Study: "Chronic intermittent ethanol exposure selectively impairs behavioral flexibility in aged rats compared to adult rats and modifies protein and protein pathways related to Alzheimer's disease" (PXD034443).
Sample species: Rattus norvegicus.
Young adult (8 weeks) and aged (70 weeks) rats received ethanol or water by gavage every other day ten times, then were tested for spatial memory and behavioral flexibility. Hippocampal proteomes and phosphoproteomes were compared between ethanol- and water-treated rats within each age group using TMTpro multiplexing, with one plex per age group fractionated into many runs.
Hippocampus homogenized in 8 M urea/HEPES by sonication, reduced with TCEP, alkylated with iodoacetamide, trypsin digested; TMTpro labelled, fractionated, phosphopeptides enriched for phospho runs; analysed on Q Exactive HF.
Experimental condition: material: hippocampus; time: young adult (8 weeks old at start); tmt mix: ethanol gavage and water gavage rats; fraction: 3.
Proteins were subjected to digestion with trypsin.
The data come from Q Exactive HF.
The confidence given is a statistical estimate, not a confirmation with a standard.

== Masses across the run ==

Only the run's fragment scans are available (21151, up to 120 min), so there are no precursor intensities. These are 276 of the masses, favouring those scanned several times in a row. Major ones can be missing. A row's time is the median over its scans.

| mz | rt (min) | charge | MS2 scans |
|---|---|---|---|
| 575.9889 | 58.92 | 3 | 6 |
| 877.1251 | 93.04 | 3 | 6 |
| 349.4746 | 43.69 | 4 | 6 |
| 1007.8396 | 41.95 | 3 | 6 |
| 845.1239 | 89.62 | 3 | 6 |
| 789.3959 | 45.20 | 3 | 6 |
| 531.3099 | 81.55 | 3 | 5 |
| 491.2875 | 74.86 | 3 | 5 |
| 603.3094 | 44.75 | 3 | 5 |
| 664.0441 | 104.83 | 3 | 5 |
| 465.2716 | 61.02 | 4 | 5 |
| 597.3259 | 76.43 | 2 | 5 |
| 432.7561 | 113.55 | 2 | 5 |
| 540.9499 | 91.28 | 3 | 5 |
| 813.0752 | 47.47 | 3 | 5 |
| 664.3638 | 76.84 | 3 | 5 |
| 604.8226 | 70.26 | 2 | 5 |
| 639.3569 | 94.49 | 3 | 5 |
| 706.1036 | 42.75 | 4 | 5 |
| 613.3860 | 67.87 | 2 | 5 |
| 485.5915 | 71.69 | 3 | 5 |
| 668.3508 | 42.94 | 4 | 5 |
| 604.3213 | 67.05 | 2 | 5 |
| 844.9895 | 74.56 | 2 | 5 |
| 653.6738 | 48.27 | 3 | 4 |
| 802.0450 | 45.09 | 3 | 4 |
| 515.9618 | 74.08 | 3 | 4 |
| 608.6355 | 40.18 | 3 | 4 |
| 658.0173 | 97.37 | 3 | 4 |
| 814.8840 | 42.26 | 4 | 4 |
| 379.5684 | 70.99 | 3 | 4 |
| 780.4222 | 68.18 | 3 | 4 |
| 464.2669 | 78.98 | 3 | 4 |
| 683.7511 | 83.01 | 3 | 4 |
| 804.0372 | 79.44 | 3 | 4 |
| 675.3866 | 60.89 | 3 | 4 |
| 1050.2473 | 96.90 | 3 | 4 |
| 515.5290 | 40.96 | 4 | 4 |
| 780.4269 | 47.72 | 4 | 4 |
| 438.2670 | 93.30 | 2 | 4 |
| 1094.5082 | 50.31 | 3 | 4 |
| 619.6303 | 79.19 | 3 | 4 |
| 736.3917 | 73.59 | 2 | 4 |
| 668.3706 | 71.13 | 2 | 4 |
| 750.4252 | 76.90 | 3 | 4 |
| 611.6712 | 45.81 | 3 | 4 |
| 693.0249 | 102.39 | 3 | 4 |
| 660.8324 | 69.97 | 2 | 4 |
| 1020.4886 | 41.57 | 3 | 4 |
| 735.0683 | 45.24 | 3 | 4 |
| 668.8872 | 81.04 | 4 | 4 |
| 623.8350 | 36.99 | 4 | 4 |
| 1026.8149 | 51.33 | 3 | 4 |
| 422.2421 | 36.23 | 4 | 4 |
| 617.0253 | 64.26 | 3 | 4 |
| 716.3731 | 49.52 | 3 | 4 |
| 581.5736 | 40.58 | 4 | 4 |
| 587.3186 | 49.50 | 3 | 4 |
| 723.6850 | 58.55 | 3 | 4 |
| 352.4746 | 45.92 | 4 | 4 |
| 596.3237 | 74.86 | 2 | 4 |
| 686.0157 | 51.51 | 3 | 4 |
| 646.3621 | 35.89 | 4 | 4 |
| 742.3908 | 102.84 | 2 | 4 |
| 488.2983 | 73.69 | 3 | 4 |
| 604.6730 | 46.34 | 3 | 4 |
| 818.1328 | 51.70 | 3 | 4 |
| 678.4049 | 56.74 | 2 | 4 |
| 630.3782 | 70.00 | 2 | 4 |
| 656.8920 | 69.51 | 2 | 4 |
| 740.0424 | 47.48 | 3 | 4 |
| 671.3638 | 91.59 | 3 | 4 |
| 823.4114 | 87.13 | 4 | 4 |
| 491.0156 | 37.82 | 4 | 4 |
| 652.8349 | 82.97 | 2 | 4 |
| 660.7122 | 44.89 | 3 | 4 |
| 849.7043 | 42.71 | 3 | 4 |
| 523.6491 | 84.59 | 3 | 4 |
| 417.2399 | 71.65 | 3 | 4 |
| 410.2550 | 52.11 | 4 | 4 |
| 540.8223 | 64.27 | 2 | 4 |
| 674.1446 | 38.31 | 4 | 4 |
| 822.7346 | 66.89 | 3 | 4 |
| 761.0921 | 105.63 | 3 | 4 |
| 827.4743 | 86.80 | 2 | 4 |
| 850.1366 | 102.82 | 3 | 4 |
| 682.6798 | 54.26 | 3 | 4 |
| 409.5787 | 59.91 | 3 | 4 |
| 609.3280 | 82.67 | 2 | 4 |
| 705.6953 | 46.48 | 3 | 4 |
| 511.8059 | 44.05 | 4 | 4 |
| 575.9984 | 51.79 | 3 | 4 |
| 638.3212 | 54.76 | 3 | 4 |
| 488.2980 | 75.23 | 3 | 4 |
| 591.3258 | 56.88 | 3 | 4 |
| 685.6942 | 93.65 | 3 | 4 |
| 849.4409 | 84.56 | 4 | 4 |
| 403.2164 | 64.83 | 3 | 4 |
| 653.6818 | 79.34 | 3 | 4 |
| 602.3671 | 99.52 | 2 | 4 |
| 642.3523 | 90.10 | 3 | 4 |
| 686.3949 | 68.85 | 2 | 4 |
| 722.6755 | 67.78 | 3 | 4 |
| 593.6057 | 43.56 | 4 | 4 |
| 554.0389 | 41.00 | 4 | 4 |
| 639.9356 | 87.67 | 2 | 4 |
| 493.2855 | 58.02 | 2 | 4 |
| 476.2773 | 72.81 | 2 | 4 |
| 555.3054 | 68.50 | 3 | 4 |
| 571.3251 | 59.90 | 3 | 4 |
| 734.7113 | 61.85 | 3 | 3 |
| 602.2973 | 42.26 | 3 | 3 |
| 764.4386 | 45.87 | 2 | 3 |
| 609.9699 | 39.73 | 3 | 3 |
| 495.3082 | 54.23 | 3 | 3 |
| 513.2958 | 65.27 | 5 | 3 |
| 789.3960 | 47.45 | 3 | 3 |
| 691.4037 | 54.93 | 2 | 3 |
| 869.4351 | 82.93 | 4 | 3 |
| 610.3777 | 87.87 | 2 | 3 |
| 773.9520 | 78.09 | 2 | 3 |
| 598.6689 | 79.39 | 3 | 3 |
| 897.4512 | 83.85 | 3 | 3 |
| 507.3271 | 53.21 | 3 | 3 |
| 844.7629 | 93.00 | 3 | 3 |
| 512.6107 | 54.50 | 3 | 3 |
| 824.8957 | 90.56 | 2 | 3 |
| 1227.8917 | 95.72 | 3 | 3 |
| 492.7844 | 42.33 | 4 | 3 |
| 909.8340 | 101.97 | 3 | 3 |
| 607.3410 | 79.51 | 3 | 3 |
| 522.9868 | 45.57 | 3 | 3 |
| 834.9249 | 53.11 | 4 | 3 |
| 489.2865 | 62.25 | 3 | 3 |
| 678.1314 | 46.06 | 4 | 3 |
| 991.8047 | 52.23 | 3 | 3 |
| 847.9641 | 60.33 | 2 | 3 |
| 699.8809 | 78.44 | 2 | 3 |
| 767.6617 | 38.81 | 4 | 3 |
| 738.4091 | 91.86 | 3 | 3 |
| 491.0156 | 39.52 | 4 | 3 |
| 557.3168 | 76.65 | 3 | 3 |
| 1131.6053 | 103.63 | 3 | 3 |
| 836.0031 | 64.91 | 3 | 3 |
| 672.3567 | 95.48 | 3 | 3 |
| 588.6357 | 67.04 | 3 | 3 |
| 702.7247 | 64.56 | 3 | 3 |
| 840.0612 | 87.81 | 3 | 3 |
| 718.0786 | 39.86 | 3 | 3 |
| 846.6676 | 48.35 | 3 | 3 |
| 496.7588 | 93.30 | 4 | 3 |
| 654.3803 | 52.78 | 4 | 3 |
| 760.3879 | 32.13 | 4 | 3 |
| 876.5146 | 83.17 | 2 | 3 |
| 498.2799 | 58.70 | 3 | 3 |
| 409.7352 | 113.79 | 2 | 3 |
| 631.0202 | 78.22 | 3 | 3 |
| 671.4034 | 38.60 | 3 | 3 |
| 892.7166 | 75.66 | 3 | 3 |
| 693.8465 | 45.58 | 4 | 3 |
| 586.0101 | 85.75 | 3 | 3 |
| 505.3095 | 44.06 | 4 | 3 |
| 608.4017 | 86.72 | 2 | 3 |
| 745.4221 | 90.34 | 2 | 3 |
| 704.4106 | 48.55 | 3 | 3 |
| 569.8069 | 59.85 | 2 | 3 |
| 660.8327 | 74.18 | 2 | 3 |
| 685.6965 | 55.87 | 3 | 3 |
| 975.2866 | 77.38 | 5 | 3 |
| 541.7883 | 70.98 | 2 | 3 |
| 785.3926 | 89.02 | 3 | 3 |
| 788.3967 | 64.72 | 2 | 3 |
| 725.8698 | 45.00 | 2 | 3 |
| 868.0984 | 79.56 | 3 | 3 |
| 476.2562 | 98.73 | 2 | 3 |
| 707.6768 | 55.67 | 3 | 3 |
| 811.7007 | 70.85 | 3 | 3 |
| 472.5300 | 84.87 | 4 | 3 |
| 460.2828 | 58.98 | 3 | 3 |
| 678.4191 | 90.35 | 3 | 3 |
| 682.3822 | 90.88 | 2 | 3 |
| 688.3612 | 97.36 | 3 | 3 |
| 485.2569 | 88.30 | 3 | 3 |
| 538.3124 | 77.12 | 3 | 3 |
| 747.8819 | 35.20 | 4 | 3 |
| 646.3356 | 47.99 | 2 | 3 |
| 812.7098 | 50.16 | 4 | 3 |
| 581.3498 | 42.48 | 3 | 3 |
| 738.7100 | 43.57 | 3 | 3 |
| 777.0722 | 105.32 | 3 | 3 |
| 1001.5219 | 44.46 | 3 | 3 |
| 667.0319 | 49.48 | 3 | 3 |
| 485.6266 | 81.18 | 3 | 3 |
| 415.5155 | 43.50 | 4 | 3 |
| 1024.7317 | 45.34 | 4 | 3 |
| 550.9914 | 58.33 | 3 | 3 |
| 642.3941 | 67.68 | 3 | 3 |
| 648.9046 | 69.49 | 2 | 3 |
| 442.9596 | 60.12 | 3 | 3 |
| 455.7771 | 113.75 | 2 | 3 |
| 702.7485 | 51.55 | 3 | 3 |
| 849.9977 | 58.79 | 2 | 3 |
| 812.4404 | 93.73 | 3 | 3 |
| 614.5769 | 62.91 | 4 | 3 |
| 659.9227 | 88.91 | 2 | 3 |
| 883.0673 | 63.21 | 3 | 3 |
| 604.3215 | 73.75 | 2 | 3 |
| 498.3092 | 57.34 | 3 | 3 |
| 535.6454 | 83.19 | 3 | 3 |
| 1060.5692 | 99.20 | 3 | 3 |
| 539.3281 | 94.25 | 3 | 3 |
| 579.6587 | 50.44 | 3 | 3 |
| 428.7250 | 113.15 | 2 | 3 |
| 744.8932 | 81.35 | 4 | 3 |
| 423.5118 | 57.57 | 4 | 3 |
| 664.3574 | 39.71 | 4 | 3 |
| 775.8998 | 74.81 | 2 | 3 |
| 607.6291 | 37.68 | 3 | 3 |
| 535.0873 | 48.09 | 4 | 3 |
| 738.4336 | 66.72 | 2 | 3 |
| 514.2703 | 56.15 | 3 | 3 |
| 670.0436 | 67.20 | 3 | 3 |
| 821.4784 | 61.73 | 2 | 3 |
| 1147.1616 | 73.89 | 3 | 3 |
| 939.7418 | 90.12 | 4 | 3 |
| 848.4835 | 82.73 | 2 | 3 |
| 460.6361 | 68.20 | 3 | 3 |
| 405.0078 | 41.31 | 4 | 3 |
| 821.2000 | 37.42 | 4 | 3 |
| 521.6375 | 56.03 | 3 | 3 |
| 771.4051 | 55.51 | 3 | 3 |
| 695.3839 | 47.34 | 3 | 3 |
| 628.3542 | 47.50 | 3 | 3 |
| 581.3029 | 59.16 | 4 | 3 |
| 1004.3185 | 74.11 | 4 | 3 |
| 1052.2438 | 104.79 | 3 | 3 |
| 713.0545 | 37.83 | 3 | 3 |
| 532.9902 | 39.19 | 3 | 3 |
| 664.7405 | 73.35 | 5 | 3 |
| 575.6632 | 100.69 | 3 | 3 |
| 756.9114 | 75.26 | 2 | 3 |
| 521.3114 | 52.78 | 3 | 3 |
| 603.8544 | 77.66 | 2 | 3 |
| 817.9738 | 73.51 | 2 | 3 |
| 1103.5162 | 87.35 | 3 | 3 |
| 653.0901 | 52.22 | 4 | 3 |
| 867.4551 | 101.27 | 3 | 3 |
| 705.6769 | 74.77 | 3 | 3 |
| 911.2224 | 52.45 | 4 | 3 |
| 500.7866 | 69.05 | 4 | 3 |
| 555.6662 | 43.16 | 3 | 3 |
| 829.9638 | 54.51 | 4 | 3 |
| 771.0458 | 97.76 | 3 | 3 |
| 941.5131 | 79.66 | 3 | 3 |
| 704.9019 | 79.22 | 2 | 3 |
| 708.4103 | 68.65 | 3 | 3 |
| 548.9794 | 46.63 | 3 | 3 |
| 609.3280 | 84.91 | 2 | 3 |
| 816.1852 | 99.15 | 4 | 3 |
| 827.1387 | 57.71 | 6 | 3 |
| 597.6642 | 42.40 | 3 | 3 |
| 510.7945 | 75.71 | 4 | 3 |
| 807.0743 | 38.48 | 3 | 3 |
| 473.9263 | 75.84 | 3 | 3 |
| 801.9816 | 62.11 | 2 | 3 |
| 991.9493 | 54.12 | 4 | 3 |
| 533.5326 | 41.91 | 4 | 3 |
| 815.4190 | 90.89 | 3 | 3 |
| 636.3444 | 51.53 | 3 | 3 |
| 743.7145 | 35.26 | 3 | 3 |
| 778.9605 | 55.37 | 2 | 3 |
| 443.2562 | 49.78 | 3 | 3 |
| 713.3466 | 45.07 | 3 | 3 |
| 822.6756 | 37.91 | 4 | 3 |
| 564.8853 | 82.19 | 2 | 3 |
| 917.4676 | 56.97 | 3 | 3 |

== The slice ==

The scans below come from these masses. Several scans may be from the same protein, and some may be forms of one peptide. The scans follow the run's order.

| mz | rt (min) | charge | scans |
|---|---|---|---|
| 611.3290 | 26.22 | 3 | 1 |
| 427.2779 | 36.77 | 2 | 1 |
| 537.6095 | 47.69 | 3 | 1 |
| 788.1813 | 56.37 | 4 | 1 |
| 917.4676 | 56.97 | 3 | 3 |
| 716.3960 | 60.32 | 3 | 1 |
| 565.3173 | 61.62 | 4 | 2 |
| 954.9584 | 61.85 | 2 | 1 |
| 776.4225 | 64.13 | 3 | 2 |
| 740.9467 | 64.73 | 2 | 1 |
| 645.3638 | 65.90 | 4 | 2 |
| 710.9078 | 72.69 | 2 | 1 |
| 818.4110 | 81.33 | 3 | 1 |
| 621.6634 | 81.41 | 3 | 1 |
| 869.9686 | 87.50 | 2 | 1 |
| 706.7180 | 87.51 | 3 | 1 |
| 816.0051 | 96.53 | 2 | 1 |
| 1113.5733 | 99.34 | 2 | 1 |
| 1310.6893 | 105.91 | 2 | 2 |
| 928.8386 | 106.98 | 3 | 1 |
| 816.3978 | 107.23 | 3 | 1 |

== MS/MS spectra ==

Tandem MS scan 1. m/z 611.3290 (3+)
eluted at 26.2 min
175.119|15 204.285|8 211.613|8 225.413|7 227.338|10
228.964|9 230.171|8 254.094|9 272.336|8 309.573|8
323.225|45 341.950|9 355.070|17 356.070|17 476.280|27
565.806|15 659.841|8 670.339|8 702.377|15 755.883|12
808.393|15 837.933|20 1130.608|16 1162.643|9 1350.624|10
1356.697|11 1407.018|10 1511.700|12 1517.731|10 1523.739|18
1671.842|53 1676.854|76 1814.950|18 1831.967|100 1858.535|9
Likeliest peptide: no peptide assigned

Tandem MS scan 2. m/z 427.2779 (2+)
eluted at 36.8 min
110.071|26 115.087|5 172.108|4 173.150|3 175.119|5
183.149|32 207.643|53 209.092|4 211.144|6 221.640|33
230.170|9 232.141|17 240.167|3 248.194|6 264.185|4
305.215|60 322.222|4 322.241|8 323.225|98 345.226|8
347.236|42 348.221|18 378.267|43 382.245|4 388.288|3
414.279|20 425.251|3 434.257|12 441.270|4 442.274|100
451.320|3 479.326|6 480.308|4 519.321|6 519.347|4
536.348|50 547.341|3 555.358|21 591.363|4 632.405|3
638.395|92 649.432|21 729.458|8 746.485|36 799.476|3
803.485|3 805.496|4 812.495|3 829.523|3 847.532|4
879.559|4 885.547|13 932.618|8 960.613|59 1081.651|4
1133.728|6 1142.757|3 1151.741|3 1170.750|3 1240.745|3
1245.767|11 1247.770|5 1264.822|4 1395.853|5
Likeliest peptide: unidentified

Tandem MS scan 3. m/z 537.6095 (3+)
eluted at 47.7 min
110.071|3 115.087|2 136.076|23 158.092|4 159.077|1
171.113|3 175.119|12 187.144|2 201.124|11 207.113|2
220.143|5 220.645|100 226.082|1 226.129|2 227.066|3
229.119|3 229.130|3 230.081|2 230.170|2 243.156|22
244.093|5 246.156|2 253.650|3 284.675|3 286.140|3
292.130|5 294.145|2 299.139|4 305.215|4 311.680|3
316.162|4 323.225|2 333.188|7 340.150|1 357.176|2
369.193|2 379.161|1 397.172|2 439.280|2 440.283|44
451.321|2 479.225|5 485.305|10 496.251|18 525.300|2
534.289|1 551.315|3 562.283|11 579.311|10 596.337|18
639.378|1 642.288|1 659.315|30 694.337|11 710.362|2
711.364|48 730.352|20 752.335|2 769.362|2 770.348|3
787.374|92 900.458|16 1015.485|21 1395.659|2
Likeliest peptide: [TMTpro]-YQDLGAYYSAR
P(correct): 99%
Peak identities:
- 136.076: immonium Y
- 158.092: y1-NH3
- 159.077: int(SA)
- 171.113: int(LG)
- 175.119: y1
- 201.124: int(DL-CO)
- 229.119: int(DL)
- 229.130: y2-NH3
- 244.093: int(QD)
- 246.156: y2
- 286.140: int(DLG)
- 292.130: int(GAY)
- 305.215: intact tag
- 316.162: y3-NH3
- 333.188: y3
- 357.176: int(QDL)
- 440.283: a1
- 479.225: y4-NH3
- 496.251: y4
- 579.311: b2-NH3
- 596.337: b2
- 642.288: y5-NH3
- 659.315: y5
- 694.337: b3-NH3
- 711.364: b3
- 730.352: y6
- 769.362: y7-H2O
- 770.348: y7-NH3
- 787.374: y7
- 900.458: y8
- 1015.485: y9

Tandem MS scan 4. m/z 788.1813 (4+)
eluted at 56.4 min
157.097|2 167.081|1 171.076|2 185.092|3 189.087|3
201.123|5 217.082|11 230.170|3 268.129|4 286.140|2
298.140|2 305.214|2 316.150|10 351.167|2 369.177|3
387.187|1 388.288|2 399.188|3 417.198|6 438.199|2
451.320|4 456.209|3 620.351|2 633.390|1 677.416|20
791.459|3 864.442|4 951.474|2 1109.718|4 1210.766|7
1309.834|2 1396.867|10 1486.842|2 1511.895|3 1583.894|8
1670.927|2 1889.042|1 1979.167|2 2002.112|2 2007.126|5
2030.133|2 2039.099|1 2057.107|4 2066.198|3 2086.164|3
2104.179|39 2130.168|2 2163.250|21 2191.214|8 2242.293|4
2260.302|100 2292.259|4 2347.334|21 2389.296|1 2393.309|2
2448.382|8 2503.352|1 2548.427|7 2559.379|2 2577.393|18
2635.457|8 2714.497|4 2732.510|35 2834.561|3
Likeliest peptide: [TMTpro]-TDVTPSTTSPPSYDSVTK[TMTpro]PEK[TMTpro]
P(correct): 90%
Peak identities:
- 305.214: intact tag
- 451.320: y1
- 677.416: y3
- 1109.718: y4
- 1210.766: y5
- 1309.834: y6
- 1396.867: y7
- 1511.895: y8

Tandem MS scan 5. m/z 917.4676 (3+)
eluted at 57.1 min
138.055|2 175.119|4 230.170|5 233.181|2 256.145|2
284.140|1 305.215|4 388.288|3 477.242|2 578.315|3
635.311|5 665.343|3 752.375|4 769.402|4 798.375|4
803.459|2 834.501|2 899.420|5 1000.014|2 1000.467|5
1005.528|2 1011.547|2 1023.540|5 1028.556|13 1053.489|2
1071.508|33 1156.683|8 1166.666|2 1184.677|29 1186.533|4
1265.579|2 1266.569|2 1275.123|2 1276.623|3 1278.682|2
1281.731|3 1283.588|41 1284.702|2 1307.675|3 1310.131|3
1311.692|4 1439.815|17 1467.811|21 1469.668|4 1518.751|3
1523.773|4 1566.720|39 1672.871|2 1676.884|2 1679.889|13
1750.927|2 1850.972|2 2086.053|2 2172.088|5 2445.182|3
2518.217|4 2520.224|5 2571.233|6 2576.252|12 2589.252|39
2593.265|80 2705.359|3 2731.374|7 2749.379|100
Likeliest peptide: [TMTpro]-GSESSK[TMTpro]PWPDATTYGTGSASR
P(correct): 99%
Peak identities:
- 175.119: y1
- 256.145: int(PW-CO)
- 284.140: int(PW)
- 305.215: intact tag
- 477.242: y5
- 578.315: b3
- 635.311: y7
- 665.343: b4
- 752.375: b5
- 798.375: y8
- 899.420: y9
- 1000.014: y16++
- 1000.467: y10
- 1053.489: y11-H2O
- 1071.508: y11
- 1156.683: a6
- 1166.666: b6-H2O
- 1184.677: b6
- 1186.533: y12
- 1265.579: y13-H2O
- 1266.569: y13-NH3
- 1281.731: b7
- 1283.588: y13
- 1439.815: a8
- 1467.811: b8
- 1469.668: y14
- 1566.720: y15
- 1679.889: b10
- 1750.927: b11
- 2086.053: y17

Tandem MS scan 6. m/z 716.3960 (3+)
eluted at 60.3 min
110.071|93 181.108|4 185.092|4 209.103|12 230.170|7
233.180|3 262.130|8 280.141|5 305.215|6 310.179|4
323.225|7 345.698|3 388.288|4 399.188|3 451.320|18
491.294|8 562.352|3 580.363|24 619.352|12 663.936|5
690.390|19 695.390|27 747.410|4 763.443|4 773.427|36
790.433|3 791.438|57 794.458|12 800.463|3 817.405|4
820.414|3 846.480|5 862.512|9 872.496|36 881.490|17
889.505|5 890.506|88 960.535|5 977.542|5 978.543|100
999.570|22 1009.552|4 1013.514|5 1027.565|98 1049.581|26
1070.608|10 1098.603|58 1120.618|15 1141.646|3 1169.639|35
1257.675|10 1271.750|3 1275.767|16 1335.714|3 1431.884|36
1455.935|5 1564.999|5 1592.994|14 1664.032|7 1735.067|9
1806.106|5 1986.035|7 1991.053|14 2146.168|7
Likeliest peptide: [TMTpro]-WQATVHAAPSVDEK[TMTpro]
P(correct): 99%
Peak identities:
- 110.071: immonium H
- 181.108: int(HA-CO)
- 185.092: int(PS)
- 209.103: int(HA)
- 280.141: int(HAA)
- 305.215: intact tag
- 399.188: int(PSVD)
- 451.320: y1
- 491.294: b1
- 562.352: y2-H2O
- 580.363: y2
- 619.352: b2
- 690.390: b3
- 695.390: y3
- 763.443: a4
- 773.427: b4-H2O
- 791.438: b4
- 794.458: y4
- 862.512: a5
- 872.496: b5-H2O
- 881.490: y5
- 890.506: b5
- 960.535: y6-H2O
- 978.543: y6
- 999.570: a6
- 1009.552: b6-H2O
- 1027.565: b6
- 1049.581: y7
- 1070.608: a7
- 1098.603: b7
- 1120.618: y8
- 1141.646: a8
- 1169.639: b8
- 1257.675: y9
- 1335.714: b10-H2O

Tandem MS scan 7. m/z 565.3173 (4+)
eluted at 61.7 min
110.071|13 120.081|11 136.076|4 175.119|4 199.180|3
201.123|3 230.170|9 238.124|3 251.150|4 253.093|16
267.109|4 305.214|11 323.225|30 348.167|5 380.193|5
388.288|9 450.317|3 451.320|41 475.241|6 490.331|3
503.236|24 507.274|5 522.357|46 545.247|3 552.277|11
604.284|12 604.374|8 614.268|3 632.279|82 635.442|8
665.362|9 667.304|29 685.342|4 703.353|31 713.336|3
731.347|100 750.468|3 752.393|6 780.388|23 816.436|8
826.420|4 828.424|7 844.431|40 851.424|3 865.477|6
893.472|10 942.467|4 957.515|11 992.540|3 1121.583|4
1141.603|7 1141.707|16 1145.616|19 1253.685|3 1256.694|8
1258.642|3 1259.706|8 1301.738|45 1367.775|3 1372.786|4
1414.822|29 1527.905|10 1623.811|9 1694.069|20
Likeliest peptide: unassigned

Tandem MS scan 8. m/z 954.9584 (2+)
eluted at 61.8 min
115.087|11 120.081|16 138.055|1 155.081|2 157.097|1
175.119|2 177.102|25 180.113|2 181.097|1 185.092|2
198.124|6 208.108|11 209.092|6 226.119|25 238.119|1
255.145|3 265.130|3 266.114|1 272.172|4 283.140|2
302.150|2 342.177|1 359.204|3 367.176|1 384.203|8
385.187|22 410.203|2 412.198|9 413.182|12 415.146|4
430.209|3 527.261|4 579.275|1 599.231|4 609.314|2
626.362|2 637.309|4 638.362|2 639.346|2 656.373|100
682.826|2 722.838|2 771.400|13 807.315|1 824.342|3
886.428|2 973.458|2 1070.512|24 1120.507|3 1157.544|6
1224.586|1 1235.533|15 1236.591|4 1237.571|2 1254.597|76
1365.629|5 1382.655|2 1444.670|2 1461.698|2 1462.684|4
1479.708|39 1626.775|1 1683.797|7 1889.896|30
Likeliest peptide: QPGFPQPSPSDDPSLSPR
P(correct): 99%
Peak identities:
- 120.081: immonium F
- 155.081: int(PG)
- 157.097: int(PS-CO)
- 175.119: y1
- 185.092: int(PS)
- 198.124: a2
- 208.108: b2-H2O
- 209.092: b2-NH3
- 226.119: b2
- 255.145: a3
- 265.130: b3-H2O
- 266.114: b3-NH3
- 272.172: y2
- 283.140: b3
- 302.150: int(PGF)
- 342.177: y3-NH3
- 359.204: y3
- 410.203: int(PQPS)
- 412.198: b4-H2O
- 413.182: b4-NH3
- 415.146: int(PSDD)
- 430.209: b4
- 527.261: b5
- 579.275: y11++
- 599.231: int(PSPSDD)
- 637.309: b6-H2O
- 638.362: y6-H2O
- 639.346: y6-NH3
- 656.373: y6
- 682.826: y13-H2O++
- 771.400: y7
- 886.428: y8
- 973.458: y9
- 1070.512: y10
- 1120.507: b11-H2O
- 1157.544: y11
- 1235.533: b12-H2O
- 1236.591: y12-H2O
- 1237.571: y12-NH3
- 1254.597: y12
- 1365.629: y13-NH3
- 1382.655: y13
- 1461.698: y14-H2O
- 1462.684: y14-NH3
- 1479.708: y14
- 1626.775: y15
- 1683.797: y16

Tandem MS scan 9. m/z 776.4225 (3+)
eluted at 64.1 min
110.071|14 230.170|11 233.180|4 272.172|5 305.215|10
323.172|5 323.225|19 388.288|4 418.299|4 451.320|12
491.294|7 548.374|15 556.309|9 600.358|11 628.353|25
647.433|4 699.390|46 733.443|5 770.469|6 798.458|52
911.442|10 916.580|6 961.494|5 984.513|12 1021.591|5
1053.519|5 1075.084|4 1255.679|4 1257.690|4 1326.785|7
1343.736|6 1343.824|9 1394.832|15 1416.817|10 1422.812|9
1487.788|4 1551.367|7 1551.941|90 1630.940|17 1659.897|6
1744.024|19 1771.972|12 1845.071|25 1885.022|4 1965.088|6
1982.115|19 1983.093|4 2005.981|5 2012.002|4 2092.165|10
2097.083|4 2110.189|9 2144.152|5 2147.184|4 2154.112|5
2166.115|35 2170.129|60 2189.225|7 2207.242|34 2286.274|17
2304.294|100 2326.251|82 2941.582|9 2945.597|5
Likeliest peptide: [TMTpro]-TFNEDK[TMTpro]PFEC[Carbamidomethyl]K[TMTpro]
P(correct): 90%
Peak identities:
- 305.215: intact tag
- 451.320: y1
- 911.442: b5
- 961.494: y10++
- 984.513: y5
- 1343.736: b6
- 1416.817: y6

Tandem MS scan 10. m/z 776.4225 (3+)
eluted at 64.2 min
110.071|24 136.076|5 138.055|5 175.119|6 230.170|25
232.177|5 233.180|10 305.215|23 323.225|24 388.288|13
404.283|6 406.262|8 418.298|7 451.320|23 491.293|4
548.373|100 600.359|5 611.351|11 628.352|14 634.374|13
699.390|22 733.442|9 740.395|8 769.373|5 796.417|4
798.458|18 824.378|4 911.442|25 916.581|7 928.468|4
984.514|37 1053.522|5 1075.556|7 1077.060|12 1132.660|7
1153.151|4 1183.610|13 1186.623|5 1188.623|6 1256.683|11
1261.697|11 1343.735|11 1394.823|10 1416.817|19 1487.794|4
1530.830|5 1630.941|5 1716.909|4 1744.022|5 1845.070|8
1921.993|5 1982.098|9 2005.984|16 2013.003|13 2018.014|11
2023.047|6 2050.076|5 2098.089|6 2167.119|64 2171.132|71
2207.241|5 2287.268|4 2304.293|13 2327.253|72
The same precursor as scan 9 and at about the same time. Shared peaks include scan 9's b5, b6, y1, y5 and y6.
Likeliest peptide: [TMTpro]-TFNEDK[TMTpro]PFEC[Carbamidomethyl]K[TMTpro]
P(correct): 99%
Peak identities:
- 305.215: intact tag
- 406.262: b1
- 451.320: y1
- 611.351: y2
- 740.395: y3
- 796.417: b4
- 911.442: b5
- 984.514: y5
- 1343.735: b6
- 1416.817: y6
- 1716.909: b9
- 1921.993: y10
- 2327.253: precursor

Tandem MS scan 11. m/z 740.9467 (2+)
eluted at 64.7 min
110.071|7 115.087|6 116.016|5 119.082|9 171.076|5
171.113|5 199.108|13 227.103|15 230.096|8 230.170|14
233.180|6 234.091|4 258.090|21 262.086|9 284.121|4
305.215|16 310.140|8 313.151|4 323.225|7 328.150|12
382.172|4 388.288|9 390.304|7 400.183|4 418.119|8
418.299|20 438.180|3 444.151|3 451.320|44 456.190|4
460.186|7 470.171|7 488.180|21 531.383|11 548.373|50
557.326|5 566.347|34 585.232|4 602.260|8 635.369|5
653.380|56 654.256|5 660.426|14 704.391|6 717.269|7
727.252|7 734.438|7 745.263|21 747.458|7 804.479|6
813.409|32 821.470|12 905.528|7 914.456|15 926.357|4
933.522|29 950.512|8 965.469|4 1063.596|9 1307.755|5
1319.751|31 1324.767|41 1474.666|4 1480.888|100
Likeliest peptide: [TMTpro]-LLESGEPK[TMTpro]
P(correct): 99%
Peak identities:
- 305.215: intact tag
- 390.304: a1
- 418.299: b1
- 451.320: y1
- 531.383: b2
- 548.373: y2
- 660.426: b3
- 734.438: y4
- 747.458: b4
- 804.479: b5
- 821.470: y5
- 905.528: a6
- 933.522: b6
- 950.512: y6
- 1063.596: y7
- 1480.888: precursor

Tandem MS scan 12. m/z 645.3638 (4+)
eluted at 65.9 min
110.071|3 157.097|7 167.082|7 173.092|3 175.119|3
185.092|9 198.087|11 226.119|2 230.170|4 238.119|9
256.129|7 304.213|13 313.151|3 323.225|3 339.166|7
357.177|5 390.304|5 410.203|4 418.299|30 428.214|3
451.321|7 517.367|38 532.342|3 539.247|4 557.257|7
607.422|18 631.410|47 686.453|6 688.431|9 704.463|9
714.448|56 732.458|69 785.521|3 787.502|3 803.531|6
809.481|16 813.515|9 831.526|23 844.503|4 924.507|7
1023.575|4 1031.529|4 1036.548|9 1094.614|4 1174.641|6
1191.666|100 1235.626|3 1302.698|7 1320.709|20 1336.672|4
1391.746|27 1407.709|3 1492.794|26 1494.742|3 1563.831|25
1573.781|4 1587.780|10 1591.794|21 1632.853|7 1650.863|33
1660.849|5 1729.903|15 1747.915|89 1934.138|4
Likeliest peptide: [TMTpro]-LVNTVPSATAEPAVDSDK[TMTpro]R
P(correct): 99%
Peak identities:
- 157.097: int(PS-CO)
- 167.082: int(PS-H2O)
- 173.092: int(AT)
- 175.119: y1
- 185.092: int(PS)
- 238.119: int(PSA-H2O)
- 256.129: int(PSA)
- 304.213: y2++
- 357.177: int(PSAT)
- 390.304: a1
- 418.299: b1
- 428.214: int(PSATA)
- 517.367: b2
- 557.257: int(PSATAE)
- 607.422: y2
- 631.410: b3
- 704.463: a4
- 714.448: b4-H2O
- 732.458: b4
- 803.531: a5
- 809.481: y4
- 813.515: b5-H2O
- 831.526: b5
- 924.507: y5
- 1023.575: y6
- 1094.614: y7
- 1174.641: y8-NH3
- 1191.666: y8
- 1302.698: y9-H2O
- 1320.709: y9
- 1391.746: y10
- 1492.794: y11
- 1563.831: y12
- 1632.853: y13-H2O
- 1650.863: y13
- 1729.903: y14-H2O
- 1747.915: y14

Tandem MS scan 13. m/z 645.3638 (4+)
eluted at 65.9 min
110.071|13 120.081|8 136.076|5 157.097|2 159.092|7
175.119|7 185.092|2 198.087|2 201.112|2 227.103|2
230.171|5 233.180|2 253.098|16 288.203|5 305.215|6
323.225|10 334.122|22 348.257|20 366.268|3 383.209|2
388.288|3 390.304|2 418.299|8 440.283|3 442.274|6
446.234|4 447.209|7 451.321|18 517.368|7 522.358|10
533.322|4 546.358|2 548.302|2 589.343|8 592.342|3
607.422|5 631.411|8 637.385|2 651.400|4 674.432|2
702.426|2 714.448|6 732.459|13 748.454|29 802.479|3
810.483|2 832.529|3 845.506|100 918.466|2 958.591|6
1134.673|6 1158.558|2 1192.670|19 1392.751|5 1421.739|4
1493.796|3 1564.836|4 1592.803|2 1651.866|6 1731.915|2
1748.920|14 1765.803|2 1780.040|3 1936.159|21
Same precursor as scan 12 and at about the same time. The peaks in common include that scan's b1, b2, b3, b4, y1 and y2.
Likeliest peptide: [TMTpro]-LVNTVPSATAEPAVDSDK[TMTpro]R
P(correct): 90%
Peak identities:
- 175.119: y1
- 305.215: intact tag
- 390.304: a1
- 418.299: b1
- 517.368: b2
- 607.422: y2
- 631.411: b3
- 714.448: b4-H2O
- 732.459: b4

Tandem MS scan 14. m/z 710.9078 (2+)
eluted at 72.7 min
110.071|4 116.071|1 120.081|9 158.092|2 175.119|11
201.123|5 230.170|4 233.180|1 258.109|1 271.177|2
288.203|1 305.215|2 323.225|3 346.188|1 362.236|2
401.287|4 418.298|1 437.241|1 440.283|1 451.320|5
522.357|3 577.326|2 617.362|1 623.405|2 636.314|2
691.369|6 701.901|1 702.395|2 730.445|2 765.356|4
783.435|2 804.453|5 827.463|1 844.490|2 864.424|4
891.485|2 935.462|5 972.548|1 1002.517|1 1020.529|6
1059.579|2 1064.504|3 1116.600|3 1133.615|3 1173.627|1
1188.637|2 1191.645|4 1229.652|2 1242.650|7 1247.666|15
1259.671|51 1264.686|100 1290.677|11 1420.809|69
Likeliest peptide: [TMTpro]-GSQNLSELLR
P(correct): 99%
Peak identities:
- 158.092: y1-NH3
- 175.119: y1
- 271.177: y2-NH3
- 288.203: y2
- 305.215: intact tag
- 362.236: b1
- 401.287: y3
- 577.326: b3
- 617.362: y5
- 691.369: b4
- 701.901: precursor-H2O++
- 702.395: precursor-NH3++
- 730.445: y6
- 804.453: b5
- 827.463: y7-NH3
- 844.490: y7
- 891.485: b6
- 972.548: y8
- 1002.517: b7-H2O
- 1020.529: b7
- 1059.579: y9
- 1133.615: b8
- 1420.809: precursor

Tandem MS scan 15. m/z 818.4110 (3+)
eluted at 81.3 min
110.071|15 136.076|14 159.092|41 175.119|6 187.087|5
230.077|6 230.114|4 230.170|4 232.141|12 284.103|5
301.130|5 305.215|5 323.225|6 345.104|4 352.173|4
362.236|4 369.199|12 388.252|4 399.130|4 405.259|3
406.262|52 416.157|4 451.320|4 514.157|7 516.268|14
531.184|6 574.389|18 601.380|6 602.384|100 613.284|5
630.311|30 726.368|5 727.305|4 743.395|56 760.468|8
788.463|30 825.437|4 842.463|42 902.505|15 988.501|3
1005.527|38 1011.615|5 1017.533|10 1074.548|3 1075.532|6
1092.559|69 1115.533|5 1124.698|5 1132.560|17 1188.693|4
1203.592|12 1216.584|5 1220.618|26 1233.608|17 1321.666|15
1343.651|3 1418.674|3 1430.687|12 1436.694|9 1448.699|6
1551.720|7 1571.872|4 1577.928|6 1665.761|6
Likeliest peptide: [TMTpro]-TPVWNDDTQSYVLNFHGR
P(correct): 99%
Peak identities:
- 110.071: immonium H
- 136.076: immonium Y
- 159.092: immonium W
- 175.119: y1
- 230.077: int(ND)
- 230.114: int(TQ)
- 232.141: y2
- 301.130: int(WN)
- 305.215: intact tag
- 345.104: int(NDD)
- 352.173: y3-NH3
- 369.199: y3
- 406.262: b1
- 416.157: int(WND)
- 516.268: y4
- 531.184: int(WNDD)
- 574.389: a3
- 602.384: b3
- 613.284: y5-NH3
- 630.311: y5
- 726.368: y6-NH3
- 727.305: int(PVWNDD)
- 743.395: y6
- 760.468: a4
- 788.463: b4
- 825.437: y7-NH3
- 842.463: y7
- 902.505: b5
- 988.501: y8-NH3
- 1005.527: y8
- 1017.533: b6
- 1074.548: y9-H2O
- 1075.532: y9-NH3
- 1092.559: y9
- 1115.533: b7-NH3
- 1132.560: b7
- 1203.592: y10-NH3
- 1216.584: b8-NH3
- 1220.618: y10
- 1233.608: b8
- 1321.666: y11
- 1343.651: b9-H2O
- 1418.674: y12-H2O
- 1430.687: b10-H2O
- 1436.694: y12
- 1448.699: b10
- 1551.720: y13
- 1665.761: y14

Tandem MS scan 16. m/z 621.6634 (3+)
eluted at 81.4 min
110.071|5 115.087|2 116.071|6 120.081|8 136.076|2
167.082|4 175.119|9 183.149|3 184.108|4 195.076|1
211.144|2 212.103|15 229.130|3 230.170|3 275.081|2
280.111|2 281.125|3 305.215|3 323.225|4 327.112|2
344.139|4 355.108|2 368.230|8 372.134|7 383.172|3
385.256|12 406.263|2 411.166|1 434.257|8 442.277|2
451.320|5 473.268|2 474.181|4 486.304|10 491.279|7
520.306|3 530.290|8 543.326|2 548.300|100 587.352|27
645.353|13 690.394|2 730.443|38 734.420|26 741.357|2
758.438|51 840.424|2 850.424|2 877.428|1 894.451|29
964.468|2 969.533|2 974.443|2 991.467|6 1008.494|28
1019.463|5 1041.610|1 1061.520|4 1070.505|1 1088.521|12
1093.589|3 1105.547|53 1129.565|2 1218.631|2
Likeliest peptide: [TMTpro]-EGGPLPNC[Carbamidomethyl]FTTPLR
P(correct): 99%
Peak identities:
- 120.081: immonium F
- 175.119: y1
- 183.149: int(PL-CO)
- 184.108: int(PN-CO)
- 211.144: int(PL)
- 212.103: int(PN)
- 275.081: int(NC[Carbamidomethyl])
- 305.215: intact tag
- 368.230: y3-NH3
- 372.134: int(PNC[Carbamidomethyl])
- 385.256: y3
- 406.263: a1
- 434.257: b1
- 473.268: b2-H2O
- 486.304: y4
- 491.279: b2
- 520.306: a3
- 530.290: b3-H2O
- 548.300: b3
- 587.352: y5
- 645.353: b4
- 730.443: a5
- 734.420: y6
- 758.438: b5
- 877.428: y7-NH3
- 894.451: y7
- 969.533: b7
- 991.467: y8-NH3
- 1008.494: y8
- 1088.521: y9-NH3
- 1105.547: y9
- 1129.565: b8
- 1218.631: y10

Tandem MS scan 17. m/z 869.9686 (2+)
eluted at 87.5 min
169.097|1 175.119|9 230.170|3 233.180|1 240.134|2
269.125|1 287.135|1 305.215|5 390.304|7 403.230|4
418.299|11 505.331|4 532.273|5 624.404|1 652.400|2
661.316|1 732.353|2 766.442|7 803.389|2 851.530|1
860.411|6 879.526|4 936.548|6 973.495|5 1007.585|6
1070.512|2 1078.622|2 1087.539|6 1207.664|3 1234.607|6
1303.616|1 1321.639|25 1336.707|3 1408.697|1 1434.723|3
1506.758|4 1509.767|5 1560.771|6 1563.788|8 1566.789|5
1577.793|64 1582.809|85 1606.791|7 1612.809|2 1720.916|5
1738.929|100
Likeliest peptide: [TMTpro]-ISFNLGAAEEVER
P(correct): 99%
Peak identities:
- 175.119: y1
- 287.135: y2-NH3
- 305.215: intact tag
- 390.304: a1
- 403.230: y3
- 418.299: b1
- 505.331: b2
- 532.273: y4
- 624.404: a3
- 652.400: b3
- 661.316: y5
- 732.353: y6
- 766.442: b4
- 803.389: y7
- 851.530: a5
- 860.411: y8
- 879.526: b5
- 936.548: b6
- 973.495: y9
- 1007.585: b7
- 1070.512: y10-NH3
- 1078.622: b8
- 1087.539: y10
- 1207.664: b9
- 1234.607: y11
- 1321.639: y12
- 1336.707: b10
- 1738.929: precursor

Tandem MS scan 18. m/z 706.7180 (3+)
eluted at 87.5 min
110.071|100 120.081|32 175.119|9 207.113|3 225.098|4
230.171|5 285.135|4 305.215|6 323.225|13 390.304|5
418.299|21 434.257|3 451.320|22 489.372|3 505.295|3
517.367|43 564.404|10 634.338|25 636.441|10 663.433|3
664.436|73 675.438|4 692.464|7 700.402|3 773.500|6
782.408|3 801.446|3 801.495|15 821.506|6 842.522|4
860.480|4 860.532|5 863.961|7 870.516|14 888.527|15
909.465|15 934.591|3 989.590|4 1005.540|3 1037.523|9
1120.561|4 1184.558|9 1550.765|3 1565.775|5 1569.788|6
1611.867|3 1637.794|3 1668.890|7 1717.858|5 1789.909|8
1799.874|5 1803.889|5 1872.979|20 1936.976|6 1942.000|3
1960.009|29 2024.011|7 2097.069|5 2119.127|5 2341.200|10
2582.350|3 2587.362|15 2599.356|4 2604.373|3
Likeliest peptide: [TMTpro]-EAEFQQM[Oxidation]LEQLK[TMTpro]
P(correct): 99%
Peak identities:
- 120.081: immonium F
- 305.215: intact tag
- 434.257: b1
- 451.320: y1
- 505.295: b2
- 564.404: y2
- 634.338: b3
- 675.438: y3-NH3
- 692.464: y3
- 821.506: y4
- 909.465: b5
- 934.591: y5
- 1037.523: b6
- 1120.561: b7-CH4SO
- 1184.558: b7

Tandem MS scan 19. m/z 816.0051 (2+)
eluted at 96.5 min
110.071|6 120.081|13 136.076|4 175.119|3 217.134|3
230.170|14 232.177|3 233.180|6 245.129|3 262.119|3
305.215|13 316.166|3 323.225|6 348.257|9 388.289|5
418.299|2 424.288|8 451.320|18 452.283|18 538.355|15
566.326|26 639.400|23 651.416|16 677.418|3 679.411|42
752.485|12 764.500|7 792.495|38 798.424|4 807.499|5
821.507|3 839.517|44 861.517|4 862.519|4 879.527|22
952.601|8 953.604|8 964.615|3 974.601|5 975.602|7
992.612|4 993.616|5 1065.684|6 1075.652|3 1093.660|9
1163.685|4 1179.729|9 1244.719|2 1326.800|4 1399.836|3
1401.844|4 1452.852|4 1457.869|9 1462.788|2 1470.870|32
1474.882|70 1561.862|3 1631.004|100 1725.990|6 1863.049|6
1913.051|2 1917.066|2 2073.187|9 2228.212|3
Likeliest peptide: [TMTpro]-FNLISLTSK[TMTpro]
P(correct): 99%
Peak identities:
- 120.081: immonium F
- 305.215: intact tag
- 424.288: a1
- 451.320: y1
- 452.283: b1
- 538.355: y2
- 566.326: b2
- 639.400: y3
- 651.416: a3
- 679.411: b3
- 752.485: y4
- 764.500: a4
- 792.495: b4
- 807.499: precursor-NH3++
- 821.507: y5-H2O
- 839.517: y5
- 861.517: b5-H2O
- 862.519: b5-H2O 13C
- 879.527: b5
- 952.601: y6
- 953.604: y6 13C
- 964.615: a6
- 974.601: b6-H2O
- 992.612: b6
- 1065.684: y7
- 1075.652: b7-H2O
- 1093.660: b7
- 1179.729: y8
- 1631.004: precursor

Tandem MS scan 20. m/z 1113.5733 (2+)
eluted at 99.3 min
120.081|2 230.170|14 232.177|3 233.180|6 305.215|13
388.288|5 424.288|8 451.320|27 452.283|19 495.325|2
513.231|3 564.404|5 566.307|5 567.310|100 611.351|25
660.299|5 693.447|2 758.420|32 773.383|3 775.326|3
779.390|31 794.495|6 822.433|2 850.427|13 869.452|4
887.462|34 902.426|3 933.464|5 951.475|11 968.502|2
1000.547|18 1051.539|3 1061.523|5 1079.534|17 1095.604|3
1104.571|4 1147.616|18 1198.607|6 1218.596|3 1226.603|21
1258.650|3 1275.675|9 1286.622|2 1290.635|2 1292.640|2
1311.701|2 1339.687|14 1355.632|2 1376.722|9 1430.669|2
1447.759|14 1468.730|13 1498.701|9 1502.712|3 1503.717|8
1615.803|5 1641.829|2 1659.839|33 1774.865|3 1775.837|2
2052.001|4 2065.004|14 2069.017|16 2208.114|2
Likeliest peptide: [TMTpro]-FDPDATQFIEFC[Carbamidomethyl]K[TMTpro]
P(correct): 99%
Peak identities:
- 120.081: immonium F
- 305.215: intact tag
- 424.288: a1
- 451.320: y1
- 452.283: b1
- 513.231: int(PDATQ)
- 567.310: b2
- 611.351: y2
- 660.299: int(PDATQF)
- 758.420: y3
- 773.383: y10-NH3++
- 779.390: b4
- 822.433: a5
- 850.427: b5
- 869.452: y4-H2O
- 887.462: y4
- 933.464: b6-H2O
- 951.475: b6
- 1000.547: y5
- 1051.539: a7
- 1061.523: b7-H2O
- 1079.534: b7
- 1104.571: precursor-H2O++
- 1147.616: y6
- 1198.607: a8
- 1226.603: b8
- 1258.650: y7-NH3
- 1275.675: y7
- 1339.687: b9
- 1376.722: y8
- 1447.759: y9
- 1468.730: b10
- 1615.803: b11
- 1641.829: y11-H2O
- 1659.839: y11
- 1774.865: y12
- 1775.837: b12

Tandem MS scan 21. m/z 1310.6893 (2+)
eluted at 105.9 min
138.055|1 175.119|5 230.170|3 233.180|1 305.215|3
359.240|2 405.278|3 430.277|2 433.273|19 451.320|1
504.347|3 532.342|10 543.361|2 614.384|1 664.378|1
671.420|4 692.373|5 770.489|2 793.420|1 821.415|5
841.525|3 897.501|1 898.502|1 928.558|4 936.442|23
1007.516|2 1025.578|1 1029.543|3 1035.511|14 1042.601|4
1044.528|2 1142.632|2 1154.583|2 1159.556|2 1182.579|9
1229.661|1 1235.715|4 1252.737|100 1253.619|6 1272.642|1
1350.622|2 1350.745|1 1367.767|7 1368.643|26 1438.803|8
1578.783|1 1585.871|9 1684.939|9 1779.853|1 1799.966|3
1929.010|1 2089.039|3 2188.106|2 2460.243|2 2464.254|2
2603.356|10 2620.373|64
Likeliest peptide: [TMTpro]-QVC[Carbamidomethyl]EDVFADPLNSAVQLAALR
P(correct): 99%
Peak identities:
- 175.119: y1
- 305.215: intact tag
- 359.240: y3
- 405.278: a1
- 430.277: y4
- 433.273: b1
- 504.347: a2
- 532.342: b2
- 543.361: y5
- 664.378: a3
- 671.420: y6
- 692.373: b3
- 770.489: y7
- 793.420: a4
- 821.415: b4
- 841.525: y8
- 928.558: y9
- 936.442: b5
- 1007.516: a6
- 1025.578: y10-NH3
- 1035.511: b6
- 1042.601: y10
- 1154.583: a7
- 1182.579: b7
- 1235.715: y12-NH3
- 1252.737: y12
- 1253.619: b8
- 1350.622: b9-H2O
- 1350.745: y13-NH3
- 1367.767: y13
- 1368.643: b9
- 1438.803: y14
- 1578.783: b11
- 1585.871: y15
- 1684.939: y16
- 1779.853: b13
- 1799.966: y17
- 1929.010: y18
- 2089.039: y19
- 2188.106: y20
- 2620.373: precursor

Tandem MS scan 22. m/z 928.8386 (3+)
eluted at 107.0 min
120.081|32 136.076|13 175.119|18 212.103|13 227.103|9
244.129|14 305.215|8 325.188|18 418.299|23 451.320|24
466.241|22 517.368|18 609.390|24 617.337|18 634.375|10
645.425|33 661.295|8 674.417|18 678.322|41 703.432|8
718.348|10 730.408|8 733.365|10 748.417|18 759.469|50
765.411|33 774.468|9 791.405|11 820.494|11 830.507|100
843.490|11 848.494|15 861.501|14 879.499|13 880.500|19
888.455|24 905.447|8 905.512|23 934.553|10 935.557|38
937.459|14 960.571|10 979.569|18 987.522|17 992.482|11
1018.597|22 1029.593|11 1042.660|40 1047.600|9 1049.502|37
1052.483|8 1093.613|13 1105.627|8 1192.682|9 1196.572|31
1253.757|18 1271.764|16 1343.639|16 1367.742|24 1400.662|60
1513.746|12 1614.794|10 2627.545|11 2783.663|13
Likeliest peptide: [TMTpro]-IVQNAVIQTIGFFGSNLPDYQR
P(correct): 99%
Peak identities:
- 120.081: immonium F
- 136.076: immonium Y
- 175.119: y1
- 305.215: intact tag
- 325.188: int(NLP)
- 418.299: b1
- 466.241: y3
- 517.368: b2
- 645.425: b3
- 661.295: y5-NH3
- 678.322: y5
- 759.469: b4
- 791.405: y6
- 830.507: b5
- 905.447: y7
- 992.482: y8
- 1042.660: b7
- 1049.502: y9
- 1196.572: y10
- 1253.757: b9-H2O
- 1271.764: b9
- 1343.639: y11
- 1400.662: y12
- 1513.746: y13
- 1614.794: y14

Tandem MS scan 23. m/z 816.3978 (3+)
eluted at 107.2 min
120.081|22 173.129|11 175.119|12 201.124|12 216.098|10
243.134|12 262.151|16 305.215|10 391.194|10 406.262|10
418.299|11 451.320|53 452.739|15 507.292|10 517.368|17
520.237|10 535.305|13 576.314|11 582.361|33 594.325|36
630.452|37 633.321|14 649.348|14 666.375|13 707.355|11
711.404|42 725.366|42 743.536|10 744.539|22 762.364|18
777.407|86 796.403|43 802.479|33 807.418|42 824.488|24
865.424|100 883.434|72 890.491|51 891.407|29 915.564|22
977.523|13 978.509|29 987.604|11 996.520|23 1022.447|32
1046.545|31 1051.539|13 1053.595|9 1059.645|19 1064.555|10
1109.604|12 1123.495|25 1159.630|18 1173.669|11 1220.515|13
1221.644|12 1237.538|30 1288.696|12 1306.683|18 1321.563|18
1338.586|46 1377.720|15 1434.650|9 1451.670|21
Likeliest peptide: [TMTpro]-AMSMASILTNTMEELEESR
P(correct): 99%
Peak identities:
- 173.129: int(SI-CO)
- 175.119: y1
- 201.124: int(SI)
- 216.098: int(TN)
- 243.134: int(EL)
- 262.151: y2
- 305.215: intact tag
- 391.194: y3
- 507.292: b2
- 520.237: y4
- 576.314: b3-H2O
- 594.325: b3
- 633.321: y5
- 707.355: b4-H2O
- 725.366: b4
- 762.364: y6
- 796.403: b5
- 865.424: b6-H2O
- 883.434: b6
- 891.407: y7
- 978.509: b7-H2O
- 996.520: b7
- 1022.447: y8
- 1109.604: b8
- 1123.495: y9
- 1220.515: y10-NH3
- 1237.538: y10
- 1306.683: b10-H2O
- 1321.563: y11-NH3
- 1338.586: y11
- 1434.650: y12-NH3
- 1451.670: y12

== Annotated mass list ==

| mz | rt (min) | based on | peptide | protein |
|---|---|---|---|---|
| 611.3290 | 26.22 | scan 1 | no label | - |
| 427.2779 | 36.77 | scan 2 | no label | - |
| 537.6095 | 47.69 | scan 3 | [TMTpro]-YQDLGAYYSAR | Ndufb10 |
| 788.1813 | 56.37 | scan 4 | [TMTpro]-TDVTPSTTSPPSYDSVTK[TMTpro]PEK[TMTpro] | Scn2a |
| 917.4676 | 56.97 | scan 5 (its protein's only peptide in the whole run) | [TMTpro]-GSESSK[TMTpro]PWPDATTYGTGSASR | Thrap3 (rests on one peptide) |
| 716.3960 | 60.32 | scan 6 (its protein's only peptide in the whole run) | [TMTpro]-WQATVHAAPSVDEK[TMTpro] | Mrps30 (rests on one peptide) |
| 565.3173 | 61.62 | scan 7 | no label | - |
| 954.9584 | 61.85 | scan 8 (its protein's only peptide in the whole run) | QPGFPQPSPSDDPSLSPR | Ppp1r14a (rests on one peptide) |
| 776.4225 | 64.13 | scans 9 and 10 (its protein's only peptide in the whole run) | [TMTpro]-TFNEDK[TMTpro]PFEC[Carbamidomethyl]K[TMTpro] | RCG29233 (A6K963) (rests on one peptide) |
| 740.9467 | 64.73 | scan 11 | [TMTpro]-LLESGEPK[TMTpro] | Efr3a |
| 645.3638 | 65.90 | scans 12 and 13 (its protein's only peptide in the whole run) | [TMTpro]-LVNTVPSATAEPAVDSDK[TMTpro]R | Cars2 (rests on one peptide) |
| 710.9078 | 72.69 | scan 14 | [TMTpro]-GSQNLSELLR | Sipa1l3 |
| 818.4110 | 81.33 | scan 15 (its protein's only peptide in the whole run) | [TMTpro]-TPVWNDDTQSYVLNFHGR | Tub (rests on one peptide) |
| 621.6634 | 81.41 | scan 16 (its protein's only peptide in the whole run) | [TMTpro]-EGGPLPNC[Carbamidomethyl]FTTPLR | Akap10 (rests on one peptide) |
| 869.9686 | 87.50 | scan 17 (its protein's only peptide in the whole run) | [TMTpro]-ISFNLGAAEEVER | Phactr1 (rests on one peptide) |
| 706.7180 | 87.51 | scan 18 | [TMTpro]-EAEFQQM[Oxidation]LEQLK[TMTpro] | Scn2a (or a close relative) |
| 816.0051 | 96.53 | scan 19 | [TMTpro]-FNLISLTSK[TMTpro] | Sipa1l3 |
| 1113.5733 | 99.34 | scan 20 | [TMTpro]-FDPDATQFIEFC[Carbamidomethyl]K[TMTpro] | Scn2a (or a close relative) |
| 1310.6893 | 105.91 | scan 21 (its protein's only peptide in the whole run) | [TMTpro]-QVC[Carbamidomethyl]EDVFADPLNSAVQLAALR | Armc10 (rests on one peptide) |
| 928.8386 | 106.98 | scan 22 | [TMTpro]-IVQNAVIQTIGFFGSNLPDYQR | Efr3a |
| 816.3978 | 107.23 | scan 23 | [TMTpro]-AMSMASILTNTMEELEESR | Scn2a |

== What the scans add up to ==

- Scans 4, 18, 20 and 23: 4 peptides of Sodium channel protein type 2 subunit alpha (Scn2a, P04775). These scans cover residues 443-454, 704-722, 1805-1817 and 1963-1983 of its 2005 residues. 2 of the peptides could also come from a close relative.
- Scans 11 and 22: 2 peptides of EFR3 homolog A (Efr3a, A0ABK0LXL3). These scans cover residues 134-141 and 402-423 of its 846 residues.
- Scans 14 and 19: 2 peptides of Signal-induced proliferation-associated 1 like 3 (Sipa1l3, F1LYG2). These scans cover residues 228-237 and 838-846 of its 1776 residues.